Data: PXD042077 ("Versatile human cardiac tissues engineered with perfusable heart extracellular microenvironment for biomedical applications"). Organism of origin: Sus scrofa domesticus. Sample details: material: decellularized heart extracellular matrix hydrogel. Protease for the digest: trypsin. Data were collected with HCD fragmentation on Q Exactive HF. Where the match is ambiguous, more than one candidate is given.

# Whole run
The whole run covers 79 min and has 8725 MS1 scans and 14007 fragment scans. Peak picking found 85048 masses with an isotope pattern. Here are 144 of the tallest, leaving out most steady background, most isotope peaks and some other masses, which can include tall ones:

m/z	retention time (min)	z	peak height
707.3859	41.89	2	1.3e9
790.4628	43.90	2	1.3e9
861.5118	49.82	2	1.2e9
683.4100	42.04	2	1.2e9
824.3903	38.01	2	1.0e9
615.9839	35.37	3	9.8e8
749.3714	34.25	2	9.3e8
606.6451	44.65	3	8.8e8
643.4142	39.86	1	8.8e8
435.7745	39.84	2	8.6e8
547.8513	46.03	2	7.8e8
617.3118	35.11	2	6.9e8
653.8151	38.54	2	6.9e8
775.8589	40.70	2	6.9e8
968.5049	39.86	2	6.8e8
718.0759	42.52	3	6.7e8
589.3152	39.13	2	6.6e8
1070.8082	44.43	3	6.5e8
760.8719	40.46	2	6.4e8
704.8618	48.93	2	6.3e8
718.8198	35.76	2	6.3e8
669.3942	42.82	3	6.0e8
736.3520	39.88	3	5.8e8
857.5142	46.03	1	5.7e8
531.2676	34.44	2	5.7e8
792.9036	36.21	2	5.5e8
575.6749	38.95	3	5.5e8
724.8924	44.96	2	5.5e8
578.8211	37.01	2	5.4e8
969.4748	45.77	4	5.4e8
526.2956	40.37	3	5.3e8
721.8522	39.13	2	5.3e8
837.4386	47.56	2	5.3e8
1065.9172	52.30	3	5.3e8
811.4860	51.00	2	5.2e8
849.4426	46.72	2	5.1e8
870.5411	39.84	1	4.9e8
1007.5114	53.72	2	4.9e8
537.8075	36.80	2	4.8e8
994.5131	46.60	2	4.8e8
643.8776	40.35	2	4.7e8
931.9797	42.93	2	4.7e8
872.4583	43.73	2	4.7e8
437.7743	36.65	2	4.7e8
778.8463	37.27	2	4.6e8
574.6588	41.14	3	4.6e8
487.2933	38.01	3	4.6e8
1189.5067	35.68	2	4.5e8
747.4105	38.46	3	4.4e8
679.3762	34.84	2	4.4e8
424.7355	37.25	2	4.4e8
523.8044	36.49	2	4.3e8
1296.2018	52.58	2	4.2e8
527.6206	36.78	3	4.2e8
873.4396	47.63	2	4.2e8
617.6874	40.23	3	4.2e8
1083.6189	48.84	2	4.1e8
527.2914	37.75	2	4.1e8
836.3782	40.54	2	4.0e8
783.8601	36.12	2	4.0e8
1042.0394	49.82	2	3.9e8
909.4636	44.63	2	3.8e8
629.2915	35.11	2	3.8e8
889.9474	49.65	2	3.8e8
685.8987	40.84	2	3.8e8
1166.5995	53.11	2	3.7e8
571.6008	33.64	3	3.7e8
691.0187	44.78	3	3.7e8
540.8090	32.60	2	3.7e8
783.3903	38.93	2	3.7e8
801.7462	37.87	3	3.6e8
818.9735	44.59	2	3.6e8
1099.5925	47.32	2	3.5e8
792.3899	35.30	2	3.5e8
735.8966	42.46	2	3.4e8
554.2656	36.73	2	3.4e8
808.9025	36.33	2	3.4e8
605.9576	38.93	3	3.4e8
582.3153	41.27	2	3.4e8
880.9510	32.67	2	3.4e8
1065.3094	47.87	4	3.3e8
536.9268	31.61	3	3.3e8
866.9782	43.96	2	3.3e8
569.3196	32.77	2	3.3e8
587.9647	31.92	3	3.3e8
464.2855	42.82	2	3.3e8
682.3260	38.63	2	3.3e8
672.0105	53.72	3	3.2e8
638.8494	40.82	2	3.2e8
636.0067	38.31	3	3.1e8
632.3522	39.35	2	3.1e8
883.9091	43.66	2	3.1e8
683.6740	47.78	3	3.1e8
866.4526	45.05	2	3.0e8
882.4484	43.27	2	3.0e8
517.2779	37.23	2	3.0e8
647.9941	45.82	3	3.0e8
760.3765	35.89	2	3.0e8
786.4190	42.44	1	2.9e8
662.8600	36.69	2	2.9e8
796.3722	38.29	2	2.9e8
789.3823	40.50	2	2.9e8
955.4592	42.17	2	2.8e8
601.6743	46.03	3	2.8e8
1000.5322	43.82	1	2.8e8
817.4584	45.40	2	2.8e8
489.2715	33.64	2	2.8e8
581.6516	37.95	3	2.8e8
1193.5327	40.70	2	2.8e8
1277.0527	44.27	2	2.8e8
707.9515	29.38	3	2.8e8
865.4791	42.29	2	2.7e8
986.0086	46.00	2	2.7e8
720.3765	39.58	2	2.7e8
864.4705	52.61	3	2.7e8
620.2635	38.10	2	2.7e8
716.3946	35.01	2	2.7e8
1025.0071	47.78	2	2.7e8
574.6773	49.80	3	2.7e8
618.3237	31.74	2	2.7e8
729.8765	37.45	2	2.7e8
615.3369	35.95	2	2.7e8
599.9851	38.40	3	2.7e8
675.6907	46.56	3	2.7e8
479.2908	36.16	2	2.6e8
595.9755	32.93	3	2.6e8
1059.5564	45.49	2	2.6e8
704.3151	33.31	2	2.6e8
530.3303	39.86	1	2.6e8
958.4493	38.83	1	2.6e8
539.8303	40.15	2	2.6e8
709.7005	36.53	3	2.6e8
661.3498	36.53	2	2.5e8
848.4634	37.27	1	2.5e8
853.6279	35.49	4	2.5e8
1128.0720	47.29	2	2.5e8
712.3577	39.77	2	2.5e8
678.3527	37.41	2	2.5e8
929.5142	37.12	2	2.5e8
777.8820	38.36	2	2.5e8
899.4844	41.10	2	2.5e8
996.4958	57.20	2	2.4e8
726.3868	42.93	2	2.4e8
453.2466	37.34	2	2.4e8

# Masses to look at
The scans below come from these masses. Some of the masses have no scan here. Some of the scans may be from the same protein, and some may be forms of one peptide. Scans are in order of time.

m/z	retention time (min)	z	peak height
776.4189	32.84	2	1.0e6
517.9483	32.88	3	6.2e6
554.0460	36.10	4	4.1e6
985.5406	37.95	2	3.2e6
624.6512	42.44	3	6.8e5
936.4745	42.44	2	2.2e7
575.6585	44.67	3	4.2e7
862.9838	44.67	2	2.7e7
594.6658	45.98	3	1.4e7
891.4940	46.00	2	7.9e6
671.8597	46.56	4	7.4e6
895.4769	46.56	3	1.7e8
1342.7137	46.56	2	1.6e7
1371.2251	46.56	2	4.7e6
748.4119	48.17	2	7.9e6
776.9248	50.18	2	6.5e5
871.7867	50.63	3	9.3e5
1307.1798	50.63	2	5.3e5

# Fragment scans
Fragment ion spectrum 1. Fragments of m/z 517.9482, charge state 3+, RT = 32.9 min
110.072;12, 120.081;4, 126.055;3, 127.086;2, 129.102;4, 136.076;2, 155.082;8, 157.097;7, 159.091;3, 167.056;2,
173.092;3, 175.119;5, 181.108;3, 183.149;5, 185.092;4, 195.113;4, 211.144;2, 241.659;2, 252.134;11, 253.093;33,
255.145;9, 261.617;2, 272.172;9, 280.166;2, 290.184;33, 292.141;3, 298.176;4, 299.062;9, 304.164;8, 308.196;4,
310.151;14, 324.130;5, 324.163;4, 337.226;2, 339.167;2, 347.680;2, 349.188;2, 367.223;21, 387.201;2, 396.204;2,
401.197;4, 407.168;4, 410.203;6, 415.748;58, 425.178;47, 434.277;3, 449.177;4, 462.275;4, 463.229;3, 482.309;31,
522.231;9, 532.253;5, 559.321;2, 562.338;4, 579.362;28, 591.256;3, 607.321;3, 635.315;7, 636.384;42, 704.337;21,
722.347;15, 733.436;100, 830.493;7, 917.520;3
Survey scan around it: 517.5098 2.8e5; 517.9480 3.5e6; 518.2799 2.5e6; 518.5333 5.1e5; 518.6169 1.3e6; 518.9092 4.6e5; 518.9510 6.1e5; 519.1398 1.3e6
Leading candidate: TAHDPISPPGPPIPR (high)
Peak labels:
immonium H: 110.072
b2-H2O: 155.082
internal SP-CO: 157.097
b2: 173.092
y1: 175.119
internal PI-CO: 183.149
internal SP: 185.092
internal PP: 195.113
internal PI: 211.144
y4²⁺: 241.659
internal PPG: 252.134
internal HD: 253.093
y2-NH3: 255.145
b5²⁺: 261.617
y2: 272.172
internal PIS-H2O: 280.166
y5²⁺: 290.184
b3-H2O: 292.141
internal PIS: 298.176
internal PPI: 308.196
b3: 310.151
internal AHD: 324.130
internal SPPG: 339.167
internal PPGP: 349.188
y7²⁺: 367.223
b8-H2O²⁺: 401.197
b4-H2O: 407.168
b8²⁺: 410.203
y8²⁺: 415.748
b4: 425.178
internal PGPPI: 462.275
internal HDPI: 463.229
y4: 482.309
b5: 522.231
internal PPGPPI: 559.321
y5-NH3: 562.338
y5: 579.362
a6: 607.321
b6: 635.315
y6: 636.384
b7-H2O: 704.337
b7: 722.347
y7: 733.436
y8: 830.493
y9: 917.520

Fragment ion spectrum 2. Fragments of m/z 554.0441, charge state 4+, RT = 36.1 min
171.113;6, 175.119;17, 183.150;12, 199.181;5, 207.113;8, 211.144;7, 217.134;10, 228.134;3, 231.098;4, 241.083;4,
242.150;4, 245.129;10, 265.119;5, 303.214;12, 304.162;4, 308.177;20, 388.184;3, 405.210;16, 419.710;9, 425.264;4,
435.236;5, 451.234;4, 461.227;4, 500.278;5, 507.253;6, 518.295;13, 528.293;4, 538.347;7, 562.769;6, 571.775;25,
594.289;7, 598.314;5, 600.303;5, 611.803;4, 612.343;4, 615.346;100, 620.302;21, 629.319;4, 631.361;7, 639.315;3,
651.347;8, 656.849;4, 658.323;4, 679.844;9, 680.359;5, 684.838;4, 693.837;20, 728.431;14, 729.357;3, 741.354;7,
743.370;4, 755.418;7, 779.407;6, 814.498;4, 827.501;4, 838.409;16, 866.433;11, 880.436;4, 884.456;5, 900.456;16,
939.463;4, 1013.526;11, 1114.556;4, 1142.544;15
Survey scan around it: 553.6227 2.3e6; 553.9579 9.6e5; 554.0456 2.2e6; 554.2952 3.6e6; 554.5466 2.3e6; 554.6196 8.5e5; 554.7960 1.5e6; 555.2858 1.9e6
Leading candidate: [Carbamidomethyl]-RKGEVQEEEPFVLPLTER (medium)
Peak labels:
y1: 175.119
internal LP-CO: 183.150
internal LP: 211.144
internal PF-CO: 217.134
internal VQ: 228.134
internal TE: 231.098
internal PF: 245.129
y2: 304.162
y5²⁺: 308.177
y3-NH3: 388.184
y3: 405.210
y4-H2O: 500.278
b8²⁺: 507.253
y4: 518.295
b4: 528.293
b9-H2O²⁺: 562.769
b9²⁺: 571.775
y5: 615.346
b10²⁺: 620.302
y11-NH3²⁺: 656.849
b17³⁺: 680.359
b11-H2O²⁺: 684.838
b11²⁺: 693.837
y6: 728.431
b12²⁺: 743.370
b6: 755.418
y7: 827.501
b7: 884.456
a9: 1114.556
b9: 1142.544

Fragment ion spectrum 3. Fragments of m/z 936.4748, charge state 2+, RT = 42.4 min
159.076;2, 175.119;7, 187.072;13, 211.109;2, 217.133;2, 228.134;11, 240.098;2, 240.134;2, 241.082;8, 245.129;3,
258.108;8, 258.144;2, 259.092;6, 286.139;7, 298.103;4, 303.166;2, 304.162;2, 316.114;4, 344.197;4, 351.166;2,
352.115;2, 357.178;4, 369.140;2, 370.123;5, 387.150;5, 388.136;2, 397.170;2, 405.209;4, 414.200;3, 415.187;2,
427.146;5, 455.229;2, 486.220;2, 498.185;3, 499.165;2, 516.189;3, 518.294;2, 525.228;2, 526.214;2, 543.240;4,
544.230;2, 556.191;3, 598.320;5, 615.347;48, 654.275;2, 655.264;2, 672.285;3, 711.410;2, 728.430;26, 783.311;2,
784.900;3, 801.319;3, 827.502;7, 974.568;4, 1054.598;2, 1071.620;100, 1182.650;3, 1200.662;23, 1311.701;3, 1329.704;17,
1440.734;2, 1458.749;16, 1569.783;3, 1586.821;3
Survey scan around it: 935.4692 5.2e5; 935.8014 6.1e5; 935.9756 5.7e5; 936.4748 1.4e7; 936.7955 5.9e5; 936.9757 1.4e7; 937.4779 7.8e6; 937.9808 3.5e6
Leading candidate: GEVQEEEPFVLPLTER (high)
Peak labels:
a2: 159.076
y1: 175.119
b2: 187.072
internal PF-CO: 217.133
internal VQ: 228.134
internal QE-H2O: 240.098
internal EE-H2O: 241.082
internal PF: 245.129
internal QE: 258.108
a3: 258.144
internal EE: 259.092
b3: 286.139
y2: 304.162
internal PFV: 344.197
internal EVQ: 357.178
internal QEE-H2O: 369.140
internal EEE-H2O: 370.123
internal QEE: 387.150
internal EEE: 388.136
b4-NH3: 397.170
y3: 405.209
b4: 414.200
internal EVQE: 486.220
y4: 518.294
b5-H2O: 525.228
b5-NH3: 526.214
b5: 543.240
y5-NH3: 598.320
y5: 615.347
b6-H2O: 654.275
b6-NH3: 655.264
b6: 672.285
y6-NH3: 711.410
y6: 728.430
b7-H2O: 783.311
y13-H2O²⁺: 784.900
y7: 827.502
y8: 974.568
y9-NH3: 1054.598
y9: 1071.620
y10-H2O: 1182.650
y10: 1200.662
y11-H2O: 1311.701
y11: 1329.704
y12-H2O: 1440.734
y12: 1458.749
y13-NH3: 1569.783
y13: 1586.821

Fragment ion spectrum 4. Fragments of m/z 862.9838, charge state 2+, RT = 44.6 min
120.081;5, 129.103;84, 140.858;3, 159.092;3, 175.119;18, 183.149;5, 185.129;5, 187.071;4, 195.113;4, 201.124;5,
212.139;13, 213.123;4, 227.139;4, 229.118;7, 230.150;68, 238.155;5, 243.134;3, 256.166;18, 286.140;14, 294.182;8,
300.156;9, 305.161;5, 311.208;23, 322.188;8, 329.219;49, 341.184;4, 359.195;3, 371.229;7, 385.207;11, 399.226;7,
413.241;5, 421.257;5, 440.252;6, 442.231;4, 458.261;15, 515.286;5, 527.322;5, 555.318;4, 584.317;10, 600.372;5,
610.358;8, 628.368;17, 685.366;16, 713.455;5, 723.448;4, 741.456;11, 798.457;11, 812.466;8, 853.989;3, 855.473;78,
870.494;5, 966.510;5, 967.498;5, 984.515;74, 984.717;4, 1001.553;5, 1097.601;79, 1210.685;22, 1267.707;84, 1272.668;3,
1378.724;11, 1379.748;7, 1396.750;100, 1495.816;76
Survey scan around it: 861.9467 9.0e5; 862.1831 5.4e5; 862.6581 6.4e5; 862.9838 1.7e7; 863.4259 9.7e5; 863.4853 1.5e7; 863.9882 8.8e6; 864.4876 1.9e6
Leading candidate: TKVEGLLEGLTYVFR (high)
Peak labels:
immonium F: 120.081
y1: 175.119
internal EG: 187.071
internal VE-CO: 201.124
b2-H2O: 212.139
b2-NH3: 213.123
internal VE: 229.118
b2: 230.150
internal LE: 243.134
internal VEG: 286.140
internal EGL: 300.156
y2-NH3: 305.161
b3-H2O: 311.208
y2: 322.188
b3: 329.219
b7²⁺: 371.229
internal VEGL: 399.226
internal EGLL: 413.241
y3: 421.257
b4-H2O: 440.252
b4: 458.261
b5: 515.286
y4: 584.317
a6: 600.372
b6-H2O: 610.358
b6: 628.368
y5: 685.366
a7: 713.455
b7: 741.456
y6: 798.457
y14²⁺: 812.466
y7: 855.473
b8: 870.494
y8-H2O: 966.510
y8-NH3: 967.498
y8: 984.515
y9: 1097.601
y10: 1210.685
y11: 1267.707
y12: 1396.750
y13: 1495.816

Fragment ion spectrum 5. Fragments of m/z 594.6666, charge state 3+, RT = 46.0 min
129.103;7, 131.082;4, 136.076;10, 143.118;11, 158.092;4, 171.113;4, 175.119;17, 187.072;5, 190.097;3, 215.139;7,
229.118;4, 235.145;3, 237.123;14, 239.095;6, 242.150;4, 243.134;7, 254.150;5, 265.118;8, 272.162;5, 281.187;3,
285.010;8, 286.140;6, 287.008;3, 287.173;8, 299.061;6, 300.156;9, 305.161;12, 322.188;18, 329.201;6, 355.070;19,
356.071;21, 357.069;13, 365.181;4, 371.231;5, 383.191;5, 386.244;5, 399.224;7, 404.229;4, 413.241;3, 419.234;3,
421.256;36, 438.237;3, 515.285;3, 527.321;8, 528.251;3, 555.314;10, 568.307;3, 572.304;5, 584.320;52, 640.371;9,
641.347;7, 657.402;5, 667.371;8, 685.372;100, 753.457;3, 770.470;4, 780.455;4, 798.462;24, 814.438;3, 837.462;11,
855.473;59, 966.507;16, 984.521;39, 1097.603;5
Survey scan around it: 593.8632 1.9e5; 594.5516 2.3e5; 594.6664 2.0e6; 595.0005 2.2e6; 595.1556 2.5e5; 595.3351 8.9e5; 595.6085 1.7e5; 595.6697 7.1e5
Against scan 4, this peptide measures about 57.02 Da heavier. The peaks in common include that scan's y1, y2, y3, y4, y5 and y7. Moved by the same mass: scan 4's b2 to 287.173, b3 to 386.244, b4 to 515.285, b5 to 572.304.
Leading candidate: [Carbamidomethyl]-TKVEGLLEGLTYVFR (medium)
Peak labels:
a1: 131.082
immonium Y: 136.076
internal GL-CO: 143.118
y1-NH3: 158.092
internal GL: 171.113
y1: 175.119
internal EG: 187.072
internal LT: 215.139
internal VE: 229.118
internal TY-CO: 237.123
internal LE: 243.134
internal GLT-H2O: 254.150
internal TY: 265.118
internal GLT: 272.162
internal VEG: 286.140
b2: 287.173
internal EGL: 300.156
y2-NH3: 305.161
y2: 322.188
b3: 386.244
internal VEGL: 399.224
y3-NH3: 404.229
internal EGLL: 413.241
y7-H2O²⁺: 419.234
y3: 421.256
b4: 515.285
b5: 572.304
y4: 584.320
b6-H2O: 667.371
y5: 685.372
b7-H2O: 780.455
b7: 798.462
y7-H2O: 837.462
y7: 855.473
b9: 984.521
b10: 1097.603

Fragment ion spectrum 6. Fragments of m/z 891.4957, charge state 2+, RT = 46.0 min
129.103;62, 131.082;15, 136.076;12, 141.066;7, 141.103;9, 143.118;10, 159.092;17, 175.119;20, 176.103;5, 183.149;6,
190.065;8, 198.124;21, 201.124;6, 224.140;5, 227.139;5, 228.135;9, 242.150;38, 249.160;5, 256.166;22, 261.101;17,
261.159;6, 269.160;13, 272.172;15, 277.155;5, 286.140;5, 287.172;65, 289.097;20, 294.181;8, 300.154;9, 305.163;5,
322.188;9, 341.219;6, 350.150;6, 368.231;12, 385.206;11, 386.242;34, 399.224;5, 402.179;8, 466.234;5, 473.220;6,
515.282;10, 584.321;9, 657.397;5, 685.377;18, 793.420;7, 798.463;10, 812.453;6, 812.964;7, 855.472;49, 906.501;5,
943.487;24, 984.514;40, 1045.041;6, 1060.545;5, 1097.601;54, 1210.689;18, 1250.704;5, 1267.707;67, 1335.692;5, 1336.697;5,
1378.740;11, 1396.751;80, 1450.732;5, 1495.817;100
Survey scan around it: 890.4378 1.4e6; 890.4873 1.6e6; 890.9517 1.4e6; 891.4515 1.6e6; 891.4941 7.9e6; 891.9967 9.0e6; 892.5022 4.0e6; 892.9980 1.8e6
Against scan 4, the neutral mass is about 57.02 Da heavier. Shared peaks include that scan's y4, y7, y8, y10, y11, y12, y13 and y14²⁺. Shifted by that mass: scan 4's b2 to 287.172, b3 to 386.242, b4 to 515.282, b7 to 798.463.
Leading candidate: [Carbamidomethyl]-TKVEGLLEGLTYVFR (fairly high)
Peak labels:
a1: 131.082
immonium Y: 136.076
y1: 175.119
b2-H2O: 269.160
internal VEG: 286.140
b2: 287.172
internal EGL: 300.154
y2-NH3: 305.163
y2: 322.188
b3-H2O: 368.231
b3: 386.242
internal VEGL: 399.224
b4: 515.282
y4: 584.321
b7: 798.463
y14²⁺: 812.453
y7: 855.472
y8: 984.514
y10: 1210.689
y11: 1267.707
y12-H2O: 1378.740
y12: 1396.751
y13: 1495.817

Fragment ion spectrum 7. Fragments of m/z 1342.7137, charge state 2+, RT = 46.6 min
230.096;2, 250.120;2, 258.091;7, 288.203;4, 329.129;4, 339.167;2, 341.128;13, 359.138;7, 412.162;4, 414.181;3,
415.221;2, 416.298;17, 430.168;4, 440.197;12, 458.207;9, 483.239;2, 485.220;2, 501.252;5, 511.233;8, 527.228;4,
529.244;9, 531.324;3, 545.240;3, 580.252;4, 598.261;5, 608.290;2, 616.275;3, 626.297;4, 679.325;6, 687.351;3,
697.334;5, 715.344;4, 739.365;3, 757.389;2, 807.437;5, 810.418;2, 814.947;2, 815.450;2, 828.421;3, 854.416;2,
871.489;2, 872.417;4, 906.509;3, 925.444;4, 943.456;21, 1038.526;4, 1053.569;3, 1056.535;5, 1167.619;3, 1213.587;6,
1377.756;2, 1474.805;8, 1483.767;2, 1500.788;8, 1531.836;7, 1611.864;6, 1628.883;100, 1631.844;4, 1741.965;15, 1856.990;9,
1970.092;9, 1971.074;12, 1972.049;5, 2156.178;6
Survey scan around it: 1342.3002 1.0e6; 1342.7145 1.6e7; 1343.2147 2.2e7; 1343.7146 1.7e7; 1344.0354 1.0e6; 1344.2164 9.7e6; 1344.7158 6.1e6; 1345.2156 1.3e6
Leading candidate: APC[Carbamidomethyl]TVSVLDIPGPPINFVFEDIRK (high)
Peak labels:
internal PC[Carbamidomethyl]-CO: 230.096
internal PC[Carbamidomethyl]: 258.091
b3: 329.129
internal PC[Carbamidomethyl]T-H2O: 341.128
internal PC[Carbamidomethyl]T: 359.138
b4-H2O: 412.162
internal SVLD: 415.221
y3: 416.298
internal PC[Carbamidomethyl]TV: 458.207
a5: 501.252
b5-H2O: 511.233
b5: 529.244
y4: 531.324
internal PC[Carbamidomethyl]TVS: 545.240
b6-H2O: 598.261
b6: 616.275
a7: 687.351
b7-H2O: 697.334
b7: 715.344
y6: 807.437
b8-H2O: 810.418
y14²⁺: 814.947
y14²⁺ iso1: 815.450
b8: 828.421
y15²⁺: 871.489
y7: 906.509
b9-H2O: 925.444
b9: 943.456
b10-H2O: 1038.526
y8: 1053.569
b10: 1056.535
y9: 1167.619
y11: 1377.756
y12: 1474.805
y13: 1531.836
y14-NH3: 1611.864
y14: 1628.883
b16: 1631.844
y15: 1741.965
y16: 1856.990
y17: 1970.092
y19: 2156.178

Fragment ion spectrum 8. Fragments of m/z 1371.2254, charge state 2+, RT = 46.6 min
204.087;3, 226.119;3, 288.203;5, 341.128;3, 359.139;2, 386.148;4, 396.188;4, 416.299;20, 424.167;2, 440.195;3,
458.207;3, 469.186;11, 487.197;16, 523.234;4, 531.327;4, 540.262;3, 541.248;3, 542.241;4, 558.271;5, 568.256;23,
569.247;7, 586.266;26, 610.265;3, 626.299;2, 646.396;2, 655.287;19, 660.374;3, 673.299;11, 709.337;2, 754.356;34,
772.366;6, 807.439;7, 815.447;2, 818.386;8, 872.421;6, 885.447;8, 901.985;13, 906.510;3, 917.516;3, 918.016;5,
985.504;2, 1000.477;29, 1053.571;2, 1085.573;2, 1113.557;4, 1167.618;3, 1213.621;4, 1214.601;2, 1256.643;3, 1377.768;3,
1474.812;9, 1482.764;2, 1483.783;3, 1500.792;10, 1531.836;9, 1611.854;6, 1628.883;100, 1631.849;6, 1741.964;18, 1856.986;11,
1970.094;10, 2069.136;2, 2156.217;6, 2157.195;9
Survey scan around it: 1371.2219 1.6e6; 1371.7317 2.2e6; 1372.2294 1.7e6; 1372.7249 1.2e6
Relative to scan 7, the neutral mass is about 57.02 Da heavier. Recurring here: that scan's y9, y11, y12, y13, y14, y15, y16 and y17. Shifted by that mass: scan 7's b3 to 386.148, b5 to 586.266, b6 to 673.299, b7 to 772.366, b8 to 885.447.
Leading candidate: [Carbamidomethyl]-APC[Carbamidomethyl]TVSVLDIPGPPINFVFEDIRK (medium)
Peak labels:
b2: 226.119
internal PC[Carbamidomethyl]T-H2O: 341.128
internal PC[Carbamidomethyl]T: 359.139
b3: 386.148
y3: 416.299
internal PC[Carbamidomethyl]TV: 458.207
b4-H2O: 469.186
b4: 487.197
y4: 531.327
a5: 558.271
b5-H2O: 568.256
b5: 586.266
b6-H2O: 655.287
y5: 660.374
b6: 673.299
b7-H2O: 754.356
b7: 772.366
y6: 807.439
b8: 885.447
y7: 906.510
b9: 1000.477
y8: 1053.571
a10: 1085.573
b10: 1113.557
y9: 1167.618
y11: 1377.768
y12: 1474.812
y13: 1531.836
y14-NH3: 1611.854
y14: 1628.883
y15: 1741.964
y16: 1856.986
y17: 1970.094
y18: 2069.136

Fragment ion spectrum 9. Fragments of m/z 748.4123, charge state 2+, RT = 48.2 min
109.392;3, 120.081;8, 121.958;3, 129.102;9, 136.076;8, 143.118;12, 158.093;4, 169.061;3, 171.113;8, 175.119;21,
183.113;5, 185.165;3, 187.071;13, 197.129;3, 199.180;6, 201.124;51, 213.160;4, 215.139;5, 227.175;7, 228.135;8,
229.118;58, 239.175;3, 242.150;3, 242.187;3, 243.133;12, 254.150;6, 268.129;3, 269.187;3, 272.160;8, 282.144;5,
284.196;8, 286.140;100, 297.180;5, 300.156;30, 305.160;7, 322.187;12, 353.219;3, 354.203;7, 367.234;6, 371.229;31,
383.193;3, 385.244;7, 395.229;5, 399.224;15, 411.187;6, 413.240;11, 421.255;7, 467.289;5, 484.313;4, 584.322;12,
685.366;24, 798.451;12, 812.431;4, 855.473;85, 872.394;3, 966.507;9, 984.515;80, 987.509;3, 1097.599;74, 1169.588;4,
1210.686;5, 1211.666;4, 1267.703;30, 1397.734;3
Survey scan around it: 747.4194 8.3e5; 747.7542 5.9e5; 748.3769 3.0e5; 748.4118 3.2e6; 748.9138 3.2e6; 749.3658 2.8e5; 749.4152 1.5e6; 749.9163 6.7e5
Compared with scan 4, this peptide measures about 229.14 Da lighter. The peaks in common include that scan's y4, y5, y6, y7, y8, y9, y10 and y11. Shifted by that mass: scan 4's b4 to 229.118 (b2 here), b5 to 286.140 (b3 here), b6 to 399.224 (b4 here).
Leading candidate: VEGLLEGLTYVFR (high)
Peak labels:
immonium F: 120.081
immonium Y: 136.076
internal GL-CO: 143.118
y1-NH3: 158.093
internal EG-H2O: 169.061
internal GL: 171.113
y1: 175.119
internal EG: 187.071
internal LT-H2O: 197.129
internal LL-CO: 199.180
a2: 201.124
internal LT: 215.139
internal LL: 227.175
b2: 229.118
internal LE: 243.133
internal GLT-H2O: 254.150
b3-H2O: 268.129
internal GLT: 272.160
internal EGL-H2O: 282.144
internal GLL: 284.196
b3: 286.140
internal EGL: 300.156
y2-NH3: 305.160
y2: 322.187
a4: 371.229
b4: 399.224
internal EGLL: 413.240
y3: 421.255
y4: 584.322
y5: 685.366
y6: 798.451
y7: 855.473
y8-H2O: 966.507
y8: 984.515
y9: 1097.599
y10: 1210.686
y11: 1267.703

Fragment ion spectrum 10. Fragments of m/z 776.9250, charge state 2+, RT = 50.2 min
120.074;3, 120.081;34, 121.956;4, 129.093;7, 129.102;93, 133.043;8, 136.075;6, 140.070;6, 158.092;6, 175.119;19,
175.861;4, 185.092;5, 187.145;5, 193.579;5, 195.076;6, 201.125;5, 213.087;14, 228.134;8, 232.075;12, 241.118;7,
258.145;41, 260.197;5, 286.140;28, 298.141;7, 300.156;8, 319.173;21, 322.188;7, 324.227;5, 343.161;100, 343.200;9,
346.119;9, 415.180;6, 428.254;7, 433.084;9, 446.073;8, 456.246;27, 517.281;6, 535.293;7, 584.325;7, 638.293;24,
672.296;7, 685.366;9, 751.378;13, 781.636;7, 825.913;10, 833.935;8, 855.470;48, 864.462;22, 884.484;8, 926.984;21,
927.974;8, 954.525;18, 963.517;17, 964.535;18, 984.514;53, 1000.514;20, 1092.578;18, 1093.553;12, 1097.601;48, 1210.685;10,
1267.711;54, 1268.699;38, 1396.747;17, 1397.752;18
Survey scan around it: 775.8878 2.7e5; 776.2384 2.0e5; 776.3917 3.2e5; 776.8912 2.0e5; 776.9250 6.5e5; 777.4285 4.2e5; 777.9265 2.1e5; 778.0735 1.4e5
Against scan 9, the neutral mass is about 57.03 Da heavier. The peaks in common include scan 9's y2, y4, y5, y7, y8, y9, y10 and y11. Moved by the same mass: scan 9's b2 to 286.140, b3 to 343.161, b4 to 456.246.
Leading candidate: [Carbamidomethyl]-VEGLLEGLTYVFR (fairly high)
Peak labels:
immonium F: 120.081
a1: 129.102
immonium Y: 136.075
y1-NH3: 158.092
y1: 175.119
a2: 258.145
b2: 286.140
internal EGL: 300.156
y2: 322.188
b3: 343.161
a4: 428.254
b4: 456.246
y4: 584.325
y5: 685.366
y7: 855.470
y8: 984.514
y9: 1097.601
y10: 1210.685
y11: 1267.711
y12: 1396.747
y12 iso1: 1397.752

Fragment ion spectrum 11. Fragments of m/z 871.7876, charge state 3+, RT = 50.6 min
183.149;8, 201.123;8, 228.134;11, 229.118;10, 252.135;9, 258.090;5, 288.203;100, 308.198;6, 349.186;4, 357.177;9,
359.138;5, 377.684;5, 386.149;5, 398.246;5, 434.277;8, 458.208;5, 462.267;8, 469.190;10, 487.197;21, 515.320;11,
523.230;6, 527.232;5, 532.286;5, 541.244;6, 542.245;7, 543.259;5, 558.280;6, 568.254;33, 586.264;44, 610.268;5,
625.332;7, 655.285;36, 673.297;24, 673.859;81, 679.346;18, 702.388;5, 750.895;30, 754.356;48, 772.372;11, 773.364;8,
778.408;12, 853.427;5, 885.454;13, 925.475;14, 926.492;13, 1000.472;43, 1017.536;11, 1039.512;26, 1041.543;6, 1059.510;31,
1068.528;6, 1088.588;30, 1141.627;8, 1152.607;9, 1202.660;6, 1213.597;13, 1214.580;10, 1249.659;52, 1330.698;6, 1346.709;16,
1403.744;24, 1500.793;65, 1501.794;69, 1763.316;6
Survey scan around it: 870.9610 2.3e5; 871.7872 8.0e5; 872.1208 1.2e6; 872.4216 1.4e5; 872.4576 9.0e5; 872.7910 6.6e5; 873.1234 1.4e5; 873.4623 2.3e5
Leading candidate: [Carbamidomethyl]-APC[Carbamidomethyl]TVSVLDIPGPPINFVFEDIR (medium)
Peak labels:
internal TV: 201.123
internal IN: 228.134
internal LD: 229.118
internal PGP: 252.135
internal PC[Carbamidomethyl]: 258.090
y2: 288.203
internal PPI: 308.198
internal PGPP: 349.186
internal PC[Carbamidomethyl]T: 359.138
b3: 386.149
internal PC[Carbamidomethyl]TV: 458.208
b4-H2O: 469.190
b4: 487.197
b5-H2O: 568.254
b5: 586.264
y10²⁺: 625.332
b6-H2O: 655.285
b6: 673.297
y11²⁺: 673.859
y5: 679.346
y13²⁺: 750.895
b7-H2O: 754.356
b7: 772.372
y6: 778.408
b8: 885.454
y7: 925.475
b9: 1000.472
y8: 1039.512
y9: 1152.607
y10: 1249.659
y11: 1346.709
y12: 1403.744
y13: 1500.793
y13 iso1: 1501.794

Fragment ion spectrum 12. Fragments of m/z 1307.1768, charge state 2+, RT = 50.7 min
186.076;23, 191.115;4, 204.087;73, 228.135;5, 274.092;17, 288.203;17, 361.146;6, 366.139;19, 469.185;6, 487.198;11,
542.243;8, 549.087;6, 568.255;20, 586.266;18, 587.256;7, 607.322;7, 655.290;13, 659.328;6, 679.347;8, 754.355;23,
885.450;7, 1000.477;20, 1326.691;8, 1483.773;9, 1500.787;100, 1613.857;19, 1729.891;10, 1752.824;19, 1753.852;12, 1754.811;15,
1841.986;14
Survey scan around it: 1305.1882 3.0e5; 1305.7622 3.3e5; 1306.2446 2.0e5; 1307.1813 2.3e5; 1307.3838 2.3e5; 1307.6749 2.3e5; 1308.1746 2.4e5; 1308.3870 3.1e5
Leading candidate: [Carbamidomethyl]-APC[Carbamidomethyl]TVSVLDIPGPPINFVFEDIR (low)
Peak labels:
internal IN: 228.135
y2: 288.203
b4-H2O: 469.185
b4: 487.198
b5-H2O: 568.255
b5: 586.266
b6-H2O: 655.290
y5: 679.347
b7-H2O: 754.355
b8: 885.450
b9: 1000.477
y13: 1500.787
y14: 1613.857
y16: 1841.986

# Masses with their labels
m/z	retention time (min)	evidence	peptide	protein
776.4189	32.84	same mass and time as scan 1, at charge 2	TAHDPISPPGPPIPR	Titin (A0A8D0P1X1)
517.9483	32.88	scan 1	TAHDPISPPGPPIPR	Titin (A0A8D0P1X1)
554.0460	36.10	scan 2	[Carbamidomethyl]-RKGEVQEEEPFVLPLTER (uncertain)	Titin (A0A8D0P1X1), if the peptide is right
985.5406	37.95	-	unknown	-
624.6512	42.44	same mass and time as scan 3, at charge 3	GEVQEEEPFVLPLTER	Titin (A0A8D0P1X1)
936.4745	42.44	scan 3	GEVQEEEPFVLPLTER	Titin (A0A8D0P1X1)
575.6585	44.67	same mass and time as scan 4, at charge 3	TKVEGLLEGLTYVFR	Titin (A0A8D0P1X1)
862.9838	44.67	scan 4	TKVEGLLEGLTYVFR	Titin (A0A8D0P1X1)
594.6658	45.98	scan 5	[Carbamidomethyl]-TKVEGLLEGLTYVFR (uncertain)	Titin (A0A8D0P1X1), if the peptide is right
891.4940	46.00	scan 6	[Carbamidomethyl]-TKVEGLLEGLTYVFR	Titin (A0A8D0P1X1)
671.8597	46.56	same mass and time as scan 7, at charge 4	APC[Carbamidomethyl]TVSVLDIPGPPINFVFEDIRK	Titin (A0A8D0P1X1)
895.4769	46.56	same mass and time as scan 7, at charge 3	APC[Carbamidomethyl]TVSVLDIPGPPINFVFEDIRK	Titin (A0A8D0P1X1)
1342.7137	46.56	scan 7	APC[Carbamidomethyl]TVSVLDIPGPPINFVFEDIRK	Titin (A0A8D0P1X1)
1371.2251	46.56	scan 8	[Carbamidomethyl]-APC[Carbamidomethyl]TVSVLDIPGPPINFVFEDIRK (uncertain)	Titin (A0A8D0P1X1), if the peptide is right
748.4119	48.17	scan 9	VEGLLEGLTYVFR	Titin (A0A8D0P1X1)
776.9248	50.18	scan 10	[Carbamidomethyl]-VEGLLEGLTYVFR	Titin (A0A8D0P1X1)
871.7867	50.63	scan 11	[Carbamidomethyl]-APC[Carbamidomethyl]TVSVLDIPGPPINFVFEDIR (uncertain)	Titin (A0A8D0P1X1), if the peptide is right
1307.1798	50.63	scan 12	[Carbamidomethyl]-APC[Carbamidomethyl]TVSVLDIPGPPINFVFEDIR (only a guess)	Titin (A0A8D0P1X1), if the peptide is right

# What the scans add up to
- Scans 1, 3, 4, 6, 7, 9 and 10: 5 peptides of Titin (A0A8D0P1X1). These scans cover residues 8346-8361, 8400-8423, 8569-8583 and 8603-8617 of its 27034 residues. Scans 2, 5, 8, 11 and 12 may belong here too.